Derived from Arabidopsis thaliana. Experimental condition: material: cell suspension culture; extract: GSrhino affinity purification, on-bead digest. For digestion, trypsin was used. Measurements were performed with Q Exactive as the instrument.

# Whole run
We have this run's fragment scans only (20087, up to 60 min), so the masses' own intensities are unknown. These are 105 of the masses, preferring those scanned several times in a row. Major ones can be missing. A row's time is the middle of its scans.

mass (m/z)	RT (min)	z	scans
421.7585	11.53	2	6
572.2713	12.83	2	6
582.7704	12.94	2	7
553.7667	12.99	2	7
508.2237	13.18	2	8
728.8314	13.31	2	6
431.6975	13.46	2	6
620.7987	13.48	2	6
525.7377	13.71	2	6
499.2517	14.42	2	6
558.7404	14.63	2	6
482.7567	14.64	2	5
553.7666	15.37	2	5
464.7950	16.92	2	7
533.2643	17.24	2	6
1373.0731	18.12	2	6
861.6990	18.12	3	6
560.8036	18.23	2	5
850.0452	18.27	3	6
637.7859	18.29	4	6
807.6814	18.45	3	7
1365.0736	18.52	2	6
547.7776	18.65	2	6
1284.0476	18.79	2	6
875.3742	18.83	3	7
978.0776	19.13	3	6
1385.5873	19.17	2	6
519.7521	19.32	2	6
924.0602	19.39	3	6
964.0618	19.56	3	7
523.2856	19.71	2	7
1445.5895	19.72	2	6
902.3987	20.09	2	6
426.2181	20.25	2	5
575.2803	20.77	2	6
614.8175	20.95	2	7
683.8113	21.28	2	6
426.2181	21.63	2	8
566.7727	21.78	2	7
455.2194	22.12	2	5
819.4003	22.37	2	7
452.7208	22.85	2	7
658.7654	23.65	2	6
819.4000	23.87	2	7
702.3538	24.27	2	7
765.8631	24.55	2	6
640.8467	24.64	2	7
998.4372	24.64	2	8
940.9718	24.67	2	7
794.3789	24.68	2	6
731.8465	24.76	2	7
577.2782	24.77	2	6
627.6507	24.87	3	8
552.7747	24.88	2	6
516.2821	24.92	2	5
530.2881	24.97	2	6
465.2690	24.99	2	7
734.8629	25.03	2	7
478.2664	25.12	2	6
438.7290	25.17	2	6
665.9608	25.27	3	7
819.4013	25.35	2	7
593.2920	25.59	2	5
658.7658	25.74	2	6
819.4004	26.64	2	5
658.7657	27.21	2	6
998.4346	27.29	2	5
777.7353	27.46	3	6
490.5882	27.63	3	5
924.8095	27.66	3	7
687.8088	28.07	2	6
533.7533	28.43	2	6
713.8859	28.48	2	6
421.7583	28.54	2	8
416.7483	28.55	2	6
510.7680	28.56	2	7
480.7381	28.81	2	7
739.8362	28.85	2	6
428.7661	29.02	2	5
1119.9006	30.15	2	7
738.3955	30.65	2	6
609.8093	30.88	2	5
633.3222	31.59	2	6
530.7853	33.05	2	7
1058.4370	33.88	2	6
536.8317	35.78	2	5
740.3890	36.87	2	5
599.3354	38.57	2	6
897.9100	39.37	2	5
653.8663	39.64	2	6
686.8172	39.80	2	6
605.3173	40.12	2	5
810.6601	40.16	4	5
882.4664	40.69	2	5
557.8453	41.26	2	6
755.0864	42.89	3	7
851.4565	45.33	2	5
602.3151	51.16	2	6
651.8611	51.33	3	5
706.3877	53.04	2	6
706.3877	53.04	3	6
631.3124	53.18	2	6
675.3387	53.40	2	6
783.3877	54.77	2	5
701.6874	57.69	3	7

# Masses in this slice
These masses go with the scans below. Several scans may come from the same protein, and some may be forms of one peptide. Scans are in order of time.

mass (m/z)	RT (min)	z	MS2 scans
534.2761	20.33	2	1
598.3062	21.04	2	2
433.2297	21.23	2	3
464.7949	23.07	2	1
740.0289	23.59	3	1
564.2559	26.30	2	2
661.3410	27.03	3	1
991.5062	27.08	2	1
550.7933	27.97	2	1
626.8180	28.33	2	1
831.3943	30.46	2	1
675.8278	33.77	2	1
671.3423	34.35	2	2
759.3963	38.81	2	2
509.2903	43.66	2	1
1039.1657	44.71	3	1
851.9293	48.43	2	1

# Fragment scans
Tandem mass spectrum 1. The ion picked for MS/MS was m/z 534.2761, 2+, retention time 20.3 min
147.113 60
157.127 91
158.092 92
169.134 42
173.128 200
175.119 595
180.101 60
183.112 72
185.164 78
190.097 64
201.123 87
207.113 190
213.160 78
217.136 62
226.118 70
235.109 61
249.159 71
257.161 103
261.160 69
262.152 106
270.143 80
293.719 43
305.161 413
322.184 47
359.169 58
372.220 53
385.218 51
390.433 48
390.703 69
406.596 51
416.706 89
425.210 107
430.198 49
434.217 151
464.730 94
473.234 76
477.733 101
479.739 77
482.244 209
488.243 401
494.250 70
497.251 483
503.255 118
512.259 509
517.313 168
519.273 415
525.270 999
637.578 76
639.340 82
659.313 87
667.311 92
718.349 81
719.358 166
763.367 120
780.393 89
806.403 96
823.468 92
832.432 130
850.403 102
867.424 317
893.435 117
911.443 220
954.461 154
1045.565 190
ID: LSSLQNYSR
Reliability: secure
Explained peaks: 158.092: y1-NH3 | 173.128: a2 | 175.119: y1 | 183.112: b2-H2O | 201.123: b2 | 262.152: y2 | 270.143: b3-H2O | 390.703: y6++ | 425.210: y3 | 434.217: y7++ | 477.733: y8++ | 525.270: prec-H2O++ | 667.311: y5 | 763.367: y6-NH3 | 780.393: y6 | 806.403: b7 | 850.403: y7-NH3 | 867.424: y7 | 893.435: b8 | 954.461: y8

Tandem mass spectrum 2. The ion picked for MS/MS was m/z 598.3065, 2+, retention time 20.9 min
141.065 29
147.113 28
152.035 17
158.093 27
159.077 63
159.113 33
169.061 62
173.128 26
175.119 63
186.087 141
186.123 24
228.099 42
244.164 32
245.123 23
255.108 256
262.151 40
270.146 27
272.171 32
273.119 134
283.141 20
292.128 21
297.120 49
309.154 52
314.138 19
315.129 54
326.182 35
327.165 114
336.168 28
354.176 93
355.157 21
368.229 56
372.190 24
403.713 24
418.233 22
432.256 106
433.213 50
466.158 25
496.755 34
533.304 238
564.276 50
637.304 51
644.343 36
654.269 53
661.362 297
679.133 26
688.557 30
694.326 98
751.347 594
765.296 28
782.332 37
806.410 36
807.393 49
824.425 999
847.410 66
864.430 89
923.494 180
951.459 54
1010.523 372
ID: ANSVYQTGLSR
Reliability: secure
Explained peaks: 141.065: int(TG-H2O) | 158.093: a2 | 159.077: int(TG) | 169.061: b2-NH3 | 175.119: y1 | 186.087: b2 | 245.123: a3 | 255.108: b3-H2O | 262.151: y2 | 273.119: b3 | 292.128: int(YQ) | 354.176: b4-H2O | 355.157: b4-NH3 | 372.190: b4 | 403.713: y7-H2O++ | 432.256: y4 | 533.304: y5 | 661.362: y6 | 806.410: y7-H2O | 807.393: y7-NH3 | 824.425: y7 | 923.494: y8 | 1010.523: y9

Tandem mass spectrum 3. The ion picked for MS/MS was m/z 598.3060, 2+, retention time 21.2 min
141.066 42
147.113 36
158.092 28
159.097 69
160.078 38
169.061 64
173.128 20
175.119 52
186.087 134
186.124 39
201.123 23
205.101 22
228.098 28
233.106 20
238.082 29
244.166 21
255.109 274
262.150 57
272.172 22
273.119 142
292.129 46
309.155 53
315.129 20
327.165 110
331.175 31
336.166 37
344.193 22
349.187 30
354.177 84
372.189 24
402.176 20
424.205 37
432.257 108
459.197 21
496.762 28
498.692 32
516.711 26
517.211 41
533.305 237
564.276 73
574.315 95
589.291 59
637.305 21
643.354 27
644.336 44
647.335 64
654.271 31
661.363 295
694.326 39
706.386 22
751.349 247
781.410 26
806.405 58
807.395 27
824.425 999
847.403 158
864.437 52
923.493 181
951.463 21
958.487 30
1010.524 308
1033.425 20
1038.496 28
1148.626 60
Same precursor as scan 2 and at about the same time. Recurring here: scan 2's y1, y2, y4, y5, y6, y7, y8 and y9.
ID: ANSVYQTGLSR
Reliability: secure
Explained peaks: 158.092: a2 | 169.061: b2-NH3 | 173.128: int(LS-CO) | 175.119: y1 | 186.087: b2 | 201.123: int(LS) | 255.109: b3-H2O | 262.150: y2 | 273.119: b3 | 292.129: int(YQ) | 344.193: a4 | 354.177: b4-H2O | 372.189: b4 | 432.257: y4 | 496.762: y9-H2O++ | 533.305: y5 | 643.354: y6-H2O | 644.336: y6-NH3 | 661.363: y6 | 807.395: y7-NH3 | 824.425: y7 | 923.493: y8 | 1010.524: y9

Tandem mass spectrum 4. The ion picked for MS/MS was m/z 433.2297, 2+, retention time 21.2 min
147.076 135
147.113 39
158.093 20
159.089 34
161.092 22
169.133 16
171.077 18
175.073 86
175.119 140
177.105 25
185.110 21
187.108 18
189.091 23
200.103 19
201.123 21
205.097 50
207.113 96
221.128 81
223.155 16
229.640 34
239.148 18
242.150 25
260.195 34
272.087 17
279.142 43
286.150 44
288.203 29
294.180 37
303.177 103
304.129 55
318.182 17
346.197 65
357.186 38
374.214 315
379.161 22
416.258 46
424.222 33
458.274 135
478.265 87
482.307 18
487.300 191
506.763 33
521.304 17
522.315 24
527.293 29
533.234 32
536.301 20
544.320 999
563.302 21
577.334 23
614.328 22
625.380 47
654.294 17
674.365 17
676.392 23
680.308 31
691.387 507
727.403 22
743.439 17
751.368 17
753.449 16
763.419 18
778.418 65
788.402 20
ID: SSFGLAQR
Reliability: secure
Explained peaks: 147.076: a2 | 158.093: y1-NH3 | 175.073: b2 | 175.119: y1 | 200.103: int(AQ) | 205.097: int(FG) | 242.150: int(GLA) | 286.150: y2-NH3 | 303.177: y2 | 304.129: b3-H2O | 318.182: int(FGL) | 346.197: y6++ | 357.186: y3-NH3 | 374.214: y3 | 379.161: b4 | 424.222: prec-H2O++ | 487.300: y4 | 527.293: y5-NH3 | 544.320: y5 | 674.365: y6-NH3 | 691.387: y6 | 778.418: y7

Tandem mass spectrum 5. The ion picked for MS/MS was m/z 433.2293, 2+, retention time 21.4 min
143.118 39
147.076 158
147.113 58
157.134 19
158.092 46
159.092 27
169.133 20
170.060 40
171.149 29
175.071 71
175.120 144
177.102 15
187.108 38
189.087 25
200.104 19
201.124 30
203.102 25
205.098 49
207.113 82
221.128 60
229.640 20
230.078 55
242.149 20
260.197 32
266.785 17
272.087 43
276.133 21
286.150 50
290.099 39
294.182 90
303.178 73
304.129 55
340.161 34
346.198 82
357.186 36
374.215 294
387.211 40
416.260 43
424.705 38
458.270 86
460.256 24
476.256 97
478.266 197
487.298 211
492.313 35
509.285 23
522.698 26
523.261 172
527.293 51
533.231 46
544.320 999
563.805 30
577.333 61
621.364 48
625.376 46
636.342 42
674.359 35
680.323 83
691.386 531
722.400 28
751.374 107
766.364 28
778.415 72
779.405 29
The same precursor as scan 4 and at about the same time. Recurring here: that scan's y1, y2, y3, y4, y5, y6, y6++ and y7.
ID: SSFGLAQR
Reliability: secure
Explained peaks: 147.076: a2 | 158.092: y1-NH3 | 175.071: b2 | 175.120: y1 | 177.102: int(FG-CO) | 200.104: int(AQ) | 205.098: int(FG) | 242.149: int(GLA) | 286.150: y2-NH3 | 303.178: y2 | 304.129: b3-H2O | 346.198: y6++ | 357.186: y3-NH3 | 374.215: y3 | 487.298: y4 | 527.293: y5-NH3 | 544.320: y5 | 674.359: y6-NH3 | 691.386: y6 | 778.415: y7
Further peaks fit a co-eluting peptide: GGDLGSFGR [z=2] - 230.078: b3 | 523.261: y5 | 636.342: y6 | 751.374: y7

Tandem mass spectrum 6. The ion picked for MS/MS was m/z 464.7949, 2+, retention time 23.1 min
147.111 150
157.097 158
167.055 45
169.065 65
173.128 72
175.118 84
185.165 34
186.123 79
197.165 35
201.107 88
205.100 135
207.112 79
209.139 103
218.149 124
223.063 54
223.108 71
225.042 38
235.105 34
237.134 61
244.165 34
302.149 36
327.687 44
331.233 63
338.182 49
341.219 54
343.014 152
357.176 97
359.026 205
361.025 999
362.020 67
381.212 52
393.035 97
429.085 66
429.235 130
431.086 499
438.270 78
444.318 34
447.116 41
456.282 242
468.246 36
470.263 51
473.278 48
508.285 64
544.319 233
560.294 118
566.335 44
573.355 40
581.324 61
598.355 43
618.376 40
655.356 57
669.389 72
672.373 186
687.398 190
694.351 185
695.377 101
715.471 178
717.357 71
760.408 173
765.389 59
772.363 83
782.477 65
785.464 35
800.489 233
ID: KLNELLAK
Reliability: secure
Explained peaks: 147.111: y1 | 218.149: y2 | 331.233: y3 | 444.318: y4 | 456.282: prec-NH3++ | 468.246: b4-NH3 | 573.355: y5 | 581.324: b5-NH3 | 598.355: b5 | 669.389: y6-H2O | 687.398: y6 | 782.477: b7 | 800.489: y7

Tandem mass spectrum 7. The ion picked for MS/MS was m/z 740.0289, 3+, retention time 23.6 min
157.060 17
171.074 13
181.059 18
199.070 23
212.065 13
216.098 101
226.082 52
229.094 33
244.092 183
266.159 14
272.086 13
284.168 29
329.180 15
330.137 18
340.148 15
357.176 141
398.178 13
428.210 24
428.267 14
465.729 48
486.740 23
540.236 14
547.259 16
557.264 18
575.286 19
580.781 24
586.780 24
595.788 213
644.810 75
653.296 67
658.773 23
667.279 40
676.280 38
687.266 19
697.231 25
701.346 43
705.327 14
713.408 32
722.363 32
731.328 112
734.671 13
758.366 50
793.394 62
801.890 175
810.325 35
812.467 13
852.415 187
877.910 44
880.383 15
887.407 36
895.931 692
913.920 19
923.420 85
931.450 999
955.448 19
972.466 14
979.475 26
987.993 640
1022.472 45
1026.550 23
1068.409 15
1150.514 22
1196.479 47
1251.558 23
ID: NELASTSNLQSTPGSSSERPR
Reliability: secure
Explained peaks: 216.098: a2 | 226.082: b2-H2O | 244.092: b2 | 329.180: a3 | 340.148: b3-NH3 | 357.176: b3 | 428.210: b4 | 428.267: y3 | 486.740: y9++ | 580.781: y11++ | 644.810: y12++ | 701.346: y13++ | 758.366: y14++ | 793.394: y15-NH3++ | 801.890: y15++ | 852.415: y16++ | 887.407: y17-NH3++ | 895.931: y17++ | 931.450: y18++ | 955.448: y9-NH3 | 972.466: y9 | 979.475: y19-NH3++ | 987.993: y19++ | 1022.472: b20++

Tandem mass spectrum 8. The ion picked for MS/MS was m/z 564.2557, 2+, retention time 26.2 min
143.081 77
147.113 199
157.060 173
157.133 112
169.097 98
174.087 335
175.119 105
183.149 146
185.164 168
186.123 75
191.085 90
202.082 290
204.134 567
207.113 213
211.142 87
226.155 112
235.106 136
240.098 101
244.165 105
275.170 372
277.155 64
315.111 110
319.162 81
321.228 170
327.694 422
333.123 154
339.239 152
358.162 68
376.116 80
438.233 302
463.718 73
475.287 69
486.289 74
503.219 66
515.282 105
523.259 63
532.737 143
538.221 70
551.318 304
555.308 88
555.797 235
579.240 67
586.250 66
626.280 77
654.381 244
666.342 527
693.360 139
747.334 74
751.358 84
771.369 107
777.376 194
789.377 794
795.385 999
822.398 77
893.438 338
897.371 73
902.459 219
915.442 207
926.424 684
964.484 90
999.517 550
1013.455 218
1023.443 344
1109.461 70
ID: NSMEDLYAGK
Reliability: secure
Explained peaks: 147.113: y1 | 174.087: a2 | 186.123: y2-H2O | 202.082: b2 | 204.134: y2 | 207.113: int(YA-CO) | 235.106: int(YA) | 275.170: y3 | 277.155: int(LY) | 315.111: b3-H2O | 333.123: b3 | 358.162: int(EDL) | 376.116: int(MED) | 438.233: y4 | 463.718: y8++ | 551.318: y5 | 666.342: y6 | 777.376: y7-H2O | 795.385: y7 | 926.424: y8 | 1013.455: y9
Further peaks fit a co-eluting peptide: KPLPLMEDGK [z=2] - 226.155: b2 | 319.162: y3 | 339.239: b3 | 579.240: y5 | 789.377: y7 | 902.459: y8 | 999.517: y9

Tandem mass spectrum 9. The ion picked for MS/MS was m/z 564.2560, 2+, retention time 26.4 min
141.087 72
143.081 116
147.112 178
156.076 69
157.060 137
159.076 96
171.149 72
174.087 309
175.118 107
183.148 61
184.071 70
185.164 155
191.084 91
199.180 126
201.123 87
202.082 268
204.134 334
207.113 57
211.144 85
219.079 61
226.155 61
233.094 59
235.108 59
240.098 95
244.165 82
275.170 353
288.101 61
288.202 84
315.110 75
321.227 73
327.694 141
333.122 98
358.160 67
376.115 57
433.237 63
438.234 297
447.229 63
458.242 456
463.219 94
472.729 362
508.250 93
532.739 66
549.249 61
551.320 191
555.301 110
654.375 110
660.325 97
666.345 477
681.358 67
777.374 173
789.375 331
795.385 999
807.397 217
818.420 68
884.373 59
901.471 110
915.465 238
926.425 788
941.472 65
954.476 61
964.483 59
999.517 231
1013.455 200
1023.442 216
Same precursor as scan 8 and at about the same time. Shared peaks include that scan's y2, y3, y4, y5, y6, y7, y8 and y9.
ID: NSMEDLYAGK
Reliability: secure
Explained peaks: 147.112: y1 | 174.087: a2 | 184.071: b2-H2O | 191.084: int(SM-CO) | 202.082: b2 | 204.134: y2 | 207.113: int(YA-CO) | 219.079: int(SM) | 235.108: int(YA) | 275.170: y3 | 315.110: b3-H2O | 333.122: b3 | 358.160: int(EDL) | 376.115: int(MED) | 438.234: y4 | 463.219: int(DLYA) | 551.320: y5 | 666.345: y6 | 777.374: y7-H2O | 795.385: y7 | 926.425: y8 | 1013.455: y9

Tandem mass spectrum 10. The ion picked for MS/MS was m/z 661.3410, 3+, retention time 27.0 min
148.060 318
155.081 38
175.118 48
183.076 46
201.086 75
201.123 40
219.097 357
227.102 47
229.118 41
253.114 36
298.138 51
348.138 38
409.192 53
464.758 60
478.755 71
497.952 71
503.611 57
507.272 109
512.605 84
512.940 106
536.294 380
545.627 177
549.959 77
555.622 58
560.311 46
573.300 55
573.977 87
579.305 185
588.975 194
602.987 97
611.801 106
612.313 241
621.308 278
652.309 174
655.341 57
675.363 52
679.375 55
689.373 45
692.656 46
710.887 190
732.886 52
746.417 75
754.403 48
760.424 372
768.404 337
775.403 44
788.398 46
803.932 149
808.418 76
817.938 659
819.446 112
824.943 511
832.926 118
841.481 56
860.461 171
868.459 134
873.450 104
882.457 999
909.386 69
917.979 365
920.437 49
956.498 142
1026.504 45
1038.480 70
ID: DHRPISLHGPKPEAVEAE
Reliability: secure
Explained peaks: 148.060: y1 | 155.081: int(GP) | 201.086: y2-H2O | 201.123: int(IS) | 219.097: y2 | 227.102: int(PE) | 229.118: int(VE) | 298.138: int(PEA) | 348.138: y3 | 409.192: b3 | 478.755: b8++ | 655.341: prec-H2O+++ | 732.886: b13++ | 768.404: b14++ | 817.938: b15++ | 819.446: b7 | 873.450: b16-H2O++ | 882.457: b16++ | 917.979: b17++ | 956.498: b8 | 1026.504: y10

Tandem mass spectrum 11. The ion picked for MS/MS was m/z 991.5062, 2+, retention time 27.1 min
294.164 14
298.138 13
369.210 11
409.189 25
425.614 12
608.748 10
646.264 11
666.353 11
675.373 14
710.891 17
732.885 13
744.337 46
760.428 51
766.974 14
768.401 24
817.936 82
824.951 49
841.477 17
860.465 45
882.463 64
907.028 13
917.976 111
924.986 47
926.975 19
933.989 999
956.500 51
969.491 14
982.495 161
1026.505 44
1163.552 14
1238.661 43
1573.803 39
Same neutral mass as scan 10, at another charge and at about the same time. Shared peaks include scan 10's b3, b8, b13++, b14++, b15++, b16++, b17++ and y10.
ID: DHRPISLHGPKPEAVEAE
Reliability: secure
Explained peaks: 294.164: int(HR) | 298.138: int(PEA) | 409.189: b3 | 732.885: b13++ | 744.337: y7 | 768.401: b14++ | 817.936: b15++ | 882.463: b16++ | 917.976: b17++ | 924.986: y17-H2O++ | 933.989: y17++ | 956.500: b8 | 969.491: y9 | 982.495: prec-H2O++ | 1026.505: y10 | 1163.552: y11 | 1238.661: b11 | 1573.803: y15

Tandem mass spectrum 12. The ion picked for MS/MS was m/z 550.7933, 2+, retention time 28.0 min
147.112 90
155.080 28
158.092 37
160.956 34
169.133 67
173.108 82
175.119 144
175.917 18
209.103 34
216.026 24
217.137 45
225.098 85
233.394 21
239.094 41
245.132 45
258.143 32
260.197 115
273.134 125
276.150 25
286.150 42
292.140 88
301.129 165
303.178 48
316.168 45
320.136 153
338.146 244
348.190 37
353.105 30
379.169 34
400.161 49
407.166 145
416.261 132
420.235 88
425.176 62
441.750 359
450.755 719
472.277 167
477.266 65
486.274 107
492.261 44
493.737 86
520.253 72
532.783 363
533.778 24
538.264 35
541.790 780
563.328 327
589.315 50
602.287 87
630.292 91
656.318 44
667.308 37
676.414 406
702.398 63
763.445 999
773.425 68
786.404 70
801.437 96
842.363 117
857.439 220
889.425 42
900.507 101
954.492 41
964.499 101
ID: EAHSLFLQR
Reliability: secure
Explained peaks: 158.092: y1-NH3 | 175.119: y1 | 209.103: int(AH) | 225.098: int(HS) | 286.150: y2-NH3 | 303.178: y2 | 320.136: b3-H2O | 338.146: b3 | 348.190: int(SLF) | 407.166: b4-H2O | 416.261: y3 | 425.176: b4 | 441.750: y7-H2O++ | 450.755: y7++ | 477.266: y8-H2O++ | 486.274: y8++ | 520.253: b5-H2O | 538.264: b5 | 541.790: prec-H2O++ | 563.328: y4 | 676.414: y5 | 763.445: y6 | 900.507: y7
Further peaks fit a co-eluting peptide: HYSELPDIK [z=2] - 147.112: y1 | 260.197: y2 | 301.129: b2 | 472.277: y4 | 801.437: y7 | 842.363: b7 | 964.499: y8

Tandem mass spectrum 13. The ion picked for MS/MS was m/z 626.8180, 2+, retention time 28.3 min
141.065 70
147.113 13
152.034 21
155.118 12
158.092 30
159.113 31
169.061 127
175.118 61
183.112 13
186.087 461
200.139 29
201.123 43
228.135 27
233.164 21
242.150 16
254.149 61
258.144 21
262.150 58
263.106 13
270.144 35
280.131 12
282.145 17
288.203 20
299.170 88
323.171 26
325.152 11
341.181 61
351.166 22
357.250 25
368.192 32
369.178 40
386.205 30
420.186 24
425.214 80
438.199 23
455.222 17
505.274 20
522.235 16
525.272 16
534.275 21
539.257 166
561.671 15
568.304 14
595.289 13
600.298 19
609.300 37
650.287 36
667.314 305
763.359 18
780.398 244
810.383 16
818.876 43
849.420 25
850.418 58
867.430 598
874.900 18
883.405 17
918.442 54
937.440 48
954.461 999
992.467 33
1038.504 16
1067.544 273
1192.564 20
Compared with scan 1, the neutral mass is about 185.08 Da heavier. The peaks in common include that scan's y1, y2, y3, y5, y6, y7 and y8. Shifted by that mass: that scan's b2 to 386.205 (b4 here).
ID: ANLSSLQNYSR
Reliability: secure
Explained peaks: 158.092: a2 | 169.061: b2-NH3 | 175.118: y1 | 183.112: int(LS-H2O) | 186.087: b2 | 200.139: int(NL-CO) | 201.123: int(LS) | 228.135: int(NL) | 242.150: int(LQ) | 262.150: y2 | 282.145: b3-NH3 | 299.170: b3 | 325.152: y5-H2O++ | 368.192: b4-H2O | 369.178: b4-NH3 | 386.205: b4 | 425.214: y3 | 455.222: b5-H2O | 522.235: y4-NH3 | 525.272: y9-H2O++ | 534.275: y9++ | 539.257: y4 | 568.304: b6-H2O | 650.287: y5-NH3 | 667.314: y5 | 780.398: y6 | 849.420: y7-H2O | 867.430: y7 | 937.440: y8-NH3 | 954.461: y8 | 1067.544: y9

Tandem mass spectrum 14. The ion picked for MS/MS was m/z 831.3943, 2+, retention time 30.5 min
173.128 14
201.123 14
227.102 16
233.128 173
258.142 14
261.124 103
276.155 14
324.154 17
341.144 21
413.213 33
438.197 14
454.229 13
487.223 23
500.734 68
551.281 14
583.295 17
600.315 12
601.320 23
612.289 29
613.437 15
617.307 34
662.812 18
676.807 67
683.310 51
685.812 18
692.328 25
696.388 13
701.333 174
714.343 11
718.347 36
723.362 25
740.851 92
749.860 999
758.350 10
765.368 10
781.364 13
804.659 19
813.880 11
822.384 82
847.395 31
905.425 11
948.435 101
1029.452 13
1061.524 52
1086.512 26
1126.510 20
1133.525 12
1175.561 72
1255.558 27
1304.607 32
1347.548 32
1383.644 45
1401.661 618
ID: YPPENLTETGFHEK
Reliability: secure
Explained peaks: 227.102: int(PE) | 233.128: a2 | 258.142: y2-H2O | 261.124: b2 | 276.155: y2 | 324.154: int(PPE) | 341.144: int(PEN) | 413.213: y3 | 438.197: int(PPEN) | 454.229: int(PENL) | 487.223: b4 | 551.281: int(PPENL) | 617.307: y5 | 692.328: y12-H2O++ | 701.333: y12++ | 714.343: b6 | 718.347: y6 | 740.851: y13-H2O++ | 749.860: y13++ | 758.350: b13++ | 822.384: prec-H2O++ | 847.395: y7 | 948.435: y8 | 1061.524: y9 | 1175.561: y10 | 1304.607: y11 | 1383.644: y12-H2O | 1401.661: y12

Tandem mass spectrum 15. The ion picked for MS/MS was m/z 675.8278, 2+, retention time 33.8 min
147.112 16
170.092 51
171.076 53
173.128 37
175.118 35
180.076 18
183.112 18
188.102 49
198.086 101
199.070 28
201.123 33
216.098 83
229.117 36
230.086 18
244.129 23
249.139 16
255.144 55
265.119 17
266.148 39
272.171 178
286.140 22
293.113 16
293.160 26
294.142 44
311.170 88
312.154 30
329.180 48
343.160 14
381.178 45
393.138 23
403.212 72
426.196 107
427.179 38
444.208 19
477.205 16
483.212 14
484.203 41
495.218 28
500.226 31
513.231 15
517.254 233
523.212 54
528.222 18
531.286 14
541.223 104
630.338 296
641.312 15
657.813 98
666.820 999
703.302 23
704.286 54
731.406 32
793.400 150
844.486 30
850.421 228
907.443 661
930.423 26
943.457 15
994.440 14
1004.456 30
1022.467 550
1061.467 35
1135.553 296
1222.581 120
ID: QSLDGGYINMPR
Reliability: secure
Explained peaks: 173.128: int(SL-CO) | 175.118: y1 | 183.112: int(SL-H2O) | 188.102: a2 | 198.086: b2-H2O | 199.070: b2-NH3 | 201.123: int(SL) | 216.098: b2 | 229.117: int(LD) | 255.144: y2-NH3 | 272.171: y2 | 286.140: int(LDG) | 311.170: b3-H2O | 312.154: b3-NH3 | 329.180: b3 | 343.160: int(LDGG) | 393.138: int(DGGY) | 403.212: y3 | 426.196: b4-H2O | 427.179: b4-NH3 | 444.208: b4 | 484.203: b5-NH3 | 500.226: y4-NH3 | 517.254: y4 | 541.223: b6-NH3 | 630.338: y5 | 666.820: prec-H2O++ | 703.302: b7-H2O | 704.286: b7-NH3 | 793.400: y6 | 850.421: y7 | 907.443: y8 | 930.423: b9-H2O | 1004.456: y9-H2O | 1022.467: y9 | 1061.467: b10-H2O | 1135.553: y10 | 1222.581: y11

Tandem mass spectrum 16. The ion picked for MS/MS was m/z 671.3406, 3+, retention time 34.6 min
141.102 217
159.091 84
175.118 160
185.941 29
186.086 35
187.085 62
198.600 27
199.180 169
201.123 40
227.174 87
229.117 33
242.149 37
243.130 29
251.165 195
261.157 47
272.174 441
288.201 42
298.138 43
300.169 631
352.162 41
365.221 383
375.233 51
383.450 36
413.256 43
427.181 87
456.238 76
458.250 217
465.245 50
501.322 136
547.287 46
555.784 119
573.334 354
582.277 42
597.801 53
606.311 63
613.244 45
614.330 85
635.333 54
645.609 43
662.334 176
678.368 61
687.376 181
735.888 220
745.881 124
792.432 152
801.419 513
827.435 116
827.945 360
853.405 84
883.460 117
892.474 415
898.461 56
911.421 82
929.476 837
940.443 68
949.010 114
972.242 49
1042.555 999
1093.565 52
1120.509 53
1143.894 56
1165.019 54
ID: none found

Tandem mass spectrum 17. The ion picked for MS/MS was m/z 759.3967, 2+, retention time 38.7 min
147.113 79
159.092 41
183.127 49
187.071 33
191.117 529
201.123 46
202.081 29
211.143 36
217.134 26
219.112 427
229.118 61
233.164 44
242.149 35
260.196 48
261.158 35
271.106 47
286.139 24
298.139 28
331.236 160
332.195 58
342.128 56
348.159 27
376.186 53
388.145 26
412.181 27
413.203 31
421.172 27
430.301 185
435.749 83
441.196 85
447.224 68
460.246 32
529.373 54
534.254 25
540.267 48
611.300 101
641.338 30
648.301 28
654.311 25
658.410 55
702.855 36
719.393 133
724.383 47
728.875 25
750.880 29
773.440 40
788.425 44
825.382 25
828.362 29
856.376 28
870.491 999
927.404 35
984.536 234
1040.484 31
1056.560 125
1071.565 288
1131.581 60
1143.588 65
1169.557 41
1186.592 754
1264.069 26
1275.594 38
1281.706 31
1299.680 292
ID: AFIDSNPDEVVALK
Reliability: secure
Explained peaks: 147.113: y1 | 191.117: a2 | 201.123: int(ID-CO) | 202.081: int(SN) | 219.112: b2 | 229.118: int(ID) | 233.164: int(FI-CO) | 260.196: y2 | 261.158: int(FI) | 331.236: y3 | 332.195: b3 | 342.128: int(PDE) | 376.186: int(FID) | 430.301: y4 | 435.749: y8++ | 441.196: int(PDEV) | 447.224: b4 | 529.373: y5 | 534.254: b5 | 540.267: int(PDEVV) | 611.300: int(PDEVVA) | 641.338: y12-H2O++ | 648.301: b6 | 658.410: y6 | 750.880: prec-NH3++ | 773.440: y7 | 870.491: y8 | 984.536: y9 | 1071.565: y10 | 1169.557: b11-H2O | 1186.592: y11 | 1299.680: y12

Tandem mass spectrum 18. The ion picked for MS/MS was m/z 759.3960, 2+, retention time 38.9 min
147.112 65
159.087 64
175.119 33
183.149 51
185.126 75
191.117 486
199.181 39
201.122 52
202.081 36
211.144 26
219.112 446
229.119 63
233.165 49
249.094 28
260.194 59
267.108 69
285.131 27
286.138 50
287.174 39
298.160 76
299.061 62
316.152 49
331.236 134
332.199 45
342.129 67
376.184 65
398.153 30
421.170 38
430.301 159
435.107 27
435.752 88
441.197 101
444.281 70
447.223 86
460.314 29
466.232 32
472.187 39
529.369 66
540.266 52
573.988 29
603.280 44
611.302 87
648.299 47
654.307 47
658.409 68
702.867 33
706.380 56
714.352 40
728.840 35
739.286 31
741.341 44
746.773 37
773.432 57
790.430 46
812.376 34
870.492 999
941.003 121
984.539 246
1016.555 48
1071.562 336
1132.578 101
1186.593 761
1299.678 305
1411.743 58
The same precursor as scan 17 and at about the same time. Recurring here: scan 17's y6, y7, y8, y8++, y9, y10, y11 and y12.
ID: AFIDSNPDEVVALK
Reliability: secure
Explained peaks: 147.112: y1 | 185.126: int(AL) | 191.117: a2 | 201.122: int(ID-CO) | 202.081: int(SN) | 219.112: b2 | 229.119: int(ID) | 260.194: y2 | 316.152: int(IDS) | 331.236: y3 | 332.199: b3 | 342.129: int(PDE) | 376.184: int(FID) | 430.301: y4 | 435.752: y8++ | 441.197: int(PDEV) | 447.223: b4 | 529.369: y5 | 540.266: int(PDEVV) | 611.302: int(PDEVVA) | 648.299: b6 | 658.409: y6 | 773.432: y7 | 870.492: y8 | 984.539: y9 | 1071.562: y10 | 1186.593: y11 | 1299.678: y12

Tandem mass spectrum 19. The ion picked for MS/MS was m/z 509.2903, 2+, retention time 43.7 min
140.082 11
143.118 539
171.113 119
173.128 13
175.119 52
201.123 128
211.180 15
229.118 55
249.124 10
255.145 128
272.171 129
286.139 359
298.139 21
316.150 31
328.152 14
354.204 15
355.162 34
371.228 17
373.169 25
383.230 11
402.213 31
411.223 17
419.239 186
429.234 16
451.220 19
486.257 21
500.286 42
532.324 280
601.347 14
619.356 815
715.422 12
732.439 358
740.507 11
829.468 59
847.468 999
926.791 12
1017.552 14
ID: GIDLSLFPR
Reliability: secure
Explained peaks: 143.118: a2 | 171.113: b2 | 173.128: int(LS-CO) | 175.119: y1 | 201.123: int(LS) | 229.118: int(ID) | 255.145: y2-NH3 | 272.171: y2 | 286.139: b3 | 298.139: int(DLS-H2O) | 316.150: int(DLS) | 402.213: y3-NH3 | 419.239: y3 | 429.234: int(IDLS) | 486.257: b5 | 500.286: prec-H2O++ | 532.324: y4 | 601.347: y5-H2O | 619.356: y5 | 732.439: y6 | 847.468: y7

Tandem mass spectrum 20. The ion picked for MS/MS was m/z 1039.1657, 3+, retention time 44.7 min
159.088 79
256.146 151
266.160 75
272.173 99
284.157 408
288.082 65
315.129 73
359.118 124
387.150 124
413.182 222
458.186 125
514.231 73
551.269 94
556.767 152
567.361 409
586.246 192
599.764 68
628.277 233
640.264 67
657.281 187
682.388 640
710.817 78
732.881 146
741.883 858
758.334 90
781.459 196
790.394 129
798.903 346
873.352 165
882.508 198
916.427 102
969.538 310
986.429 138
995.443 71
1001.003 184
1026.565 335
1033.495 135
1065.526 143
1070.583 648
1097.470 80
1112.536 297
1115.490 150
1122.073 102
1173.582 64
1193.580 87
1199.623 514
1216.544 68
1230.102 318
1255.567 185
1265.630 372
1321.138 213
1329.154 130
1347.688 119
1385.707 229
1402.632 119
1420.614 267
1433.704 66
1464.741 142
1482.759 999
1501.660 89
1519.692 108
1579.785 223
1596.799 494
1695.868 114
ID: VGDDAQATDLETGFVNPWETSTVN(deam)GLIHK
Reliability: secure
Explained peaks: 266.160: y2-H2O | 288.082: int(GDD) | 315.129: int(DAQ) | 359.118: int(GDDA) | 387.150: b4 | 413.182: int(PWE) | 458.186: b5 | 514.231: int(PWET) | 567.361: y5 | 586.246: b6 | 640.264: b7-NH3 | 657.281: b7 | 682.388: y6 | 732.881: y13-H2O++ | 741.883: y13++ | 758.334: b8 | 781.459: y7 | 790.394: y14-NH3++ | 798.903: y14++ | 873.352: b9 | 882.508: y8 | 969.538: y9 | 986.429: b10 | 1001.003: y18++ | 1033.495: prec-NH3+++ | 1065.526: y19++ | 1070.583: y10 | 1097.470: b11-H2O | 1115.490: b11 | 1122.073: y20++ | 1199.623: y11 | 1216.544: b12 | 1230.102: y22++ | 1265.630: y23++ | 1321.138: y24-NH3++ | 1385.707: y12 | 1402.632: b14-H2O | 1420.614: b14 | 1464.741: y13-H2O | 1482.759: y13 | 1501.660: b15-H2O | 1519.692: b15 | 1579.785: y14-NH3 | 1596.799: y14 | 1695.868: y15

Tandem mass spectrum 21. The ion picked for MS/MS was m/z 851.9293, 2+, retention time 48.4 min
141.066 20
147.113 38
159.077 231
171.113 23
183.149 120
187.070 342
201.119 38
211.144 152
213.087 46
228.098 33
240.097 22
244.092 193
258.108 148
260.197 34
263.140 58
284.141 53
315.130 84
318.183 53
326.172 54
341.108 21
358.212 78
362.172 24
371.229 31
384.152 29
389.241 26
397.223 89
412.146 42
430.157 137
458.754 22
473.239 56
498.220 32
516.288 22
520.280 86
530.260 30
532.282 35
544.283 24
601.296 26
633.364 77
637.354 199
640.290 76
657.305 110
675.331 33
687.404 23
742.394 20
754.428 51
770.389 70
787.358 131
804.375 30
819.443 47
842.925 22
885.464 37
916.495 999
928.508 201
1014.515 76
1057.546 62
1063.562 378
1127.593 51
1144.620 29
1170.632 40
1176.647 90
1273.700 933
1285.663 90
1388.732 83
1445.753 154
ID: DAAGDPLFPWLMEIK
Reliability: secure
Explained peaks: 147.113: y1 | 159.077: a2 | 183.149: int(PL-CO) | 187.070: b2 | 211.144: int(PL) | 213.087: int(DP) | 240.097: b3-H2O | 244.092: int(AGD) | 258.108: b3 | 260.197: y2 | 284.141: int(PW) | 315.130: b4 | 326.172: int(DPL) | 358.212: int(PLF) | 371.229: y3-H2O | 389.241: y3 | 397.223: int(PWL) | 412.146: b5-H2O | 430.157: b5 | 458.754: y7++ | 473.239: int(DPLF) | 520.280: y4 | 532.282: y8++ | 633.364: y5 | 637.354: y10++ | 640.290: b7 | 657.305: int(PWLME) | 754.428: int(PLFPWL) | 770.389: int(PWLMEI) | 787.358: b8 | 819.443: y6 | 842.925: prec-H2O++ | 916.495: y7 | 1063.562: y8 | 1176.647: y9 | 1273.700: y10 | 1388.732: y11 | 1445.753: y12

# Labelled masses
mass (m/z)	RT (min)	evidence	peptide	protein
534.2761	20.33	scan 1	LSSLQNYSR	BUB1
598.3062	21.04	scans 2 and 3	ANSVYQTGLSR	BUB1
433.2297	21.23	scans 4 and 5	SSFGLAQR	BUB1
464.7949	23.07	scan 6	KLNELLAK	BUB1
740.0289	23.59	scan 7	NELASTSNLQSTPGSSSERPR	BZIP domain-containing protein (A0A178WMD0)
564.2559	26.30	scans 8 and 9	NSMEDLYAGK	BUB1
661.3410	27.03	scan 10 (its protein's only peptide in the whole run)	DHRPISLHGPKPEAVEAE	At3g18410 (rests on one peptide)
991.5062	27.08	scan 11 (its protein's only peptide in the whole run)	DHRPISLHGPKPEAVEAE	At3g18410 (rests on one peptide)
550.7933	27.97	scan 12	EAHSLFLQR	BUB1
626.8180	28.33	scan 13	ANLSSLQNYSR	BUB1
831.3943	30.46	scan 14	YPPENLTETGFHEK	BUB1
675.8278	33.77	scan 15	QSLDGGYINMPR	BUB1
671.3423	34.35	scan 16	unknown	-
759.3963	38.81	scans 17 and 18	AFIDSNPDEVVALK	BUB1
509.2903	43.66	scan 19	GIDLSLFPR	BUB1
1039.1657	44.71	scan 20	VGDDAQATDLETGFVNPWETSTVN(deam)GLIHK	BUB1
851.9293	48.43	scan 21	DAAGDPLFPWLMEIK	BUB1

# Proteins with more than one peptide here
- Scans 1, 2, 3, 4, 5, 6, 8, 9, 12, 13, 14, 15, 17, 18, 19, 20 and 21: 13 peptides of Mitotic checkpoint serine/threonine-protein kinase BUB1 (BUB1, F4IVI0). These scans cover residues 7-31, 110-120, 130-138, 151-179, 201-211, 239-252, 278-285, 357-370, 387-395, 447-458 and 510-517 of its 525 residues.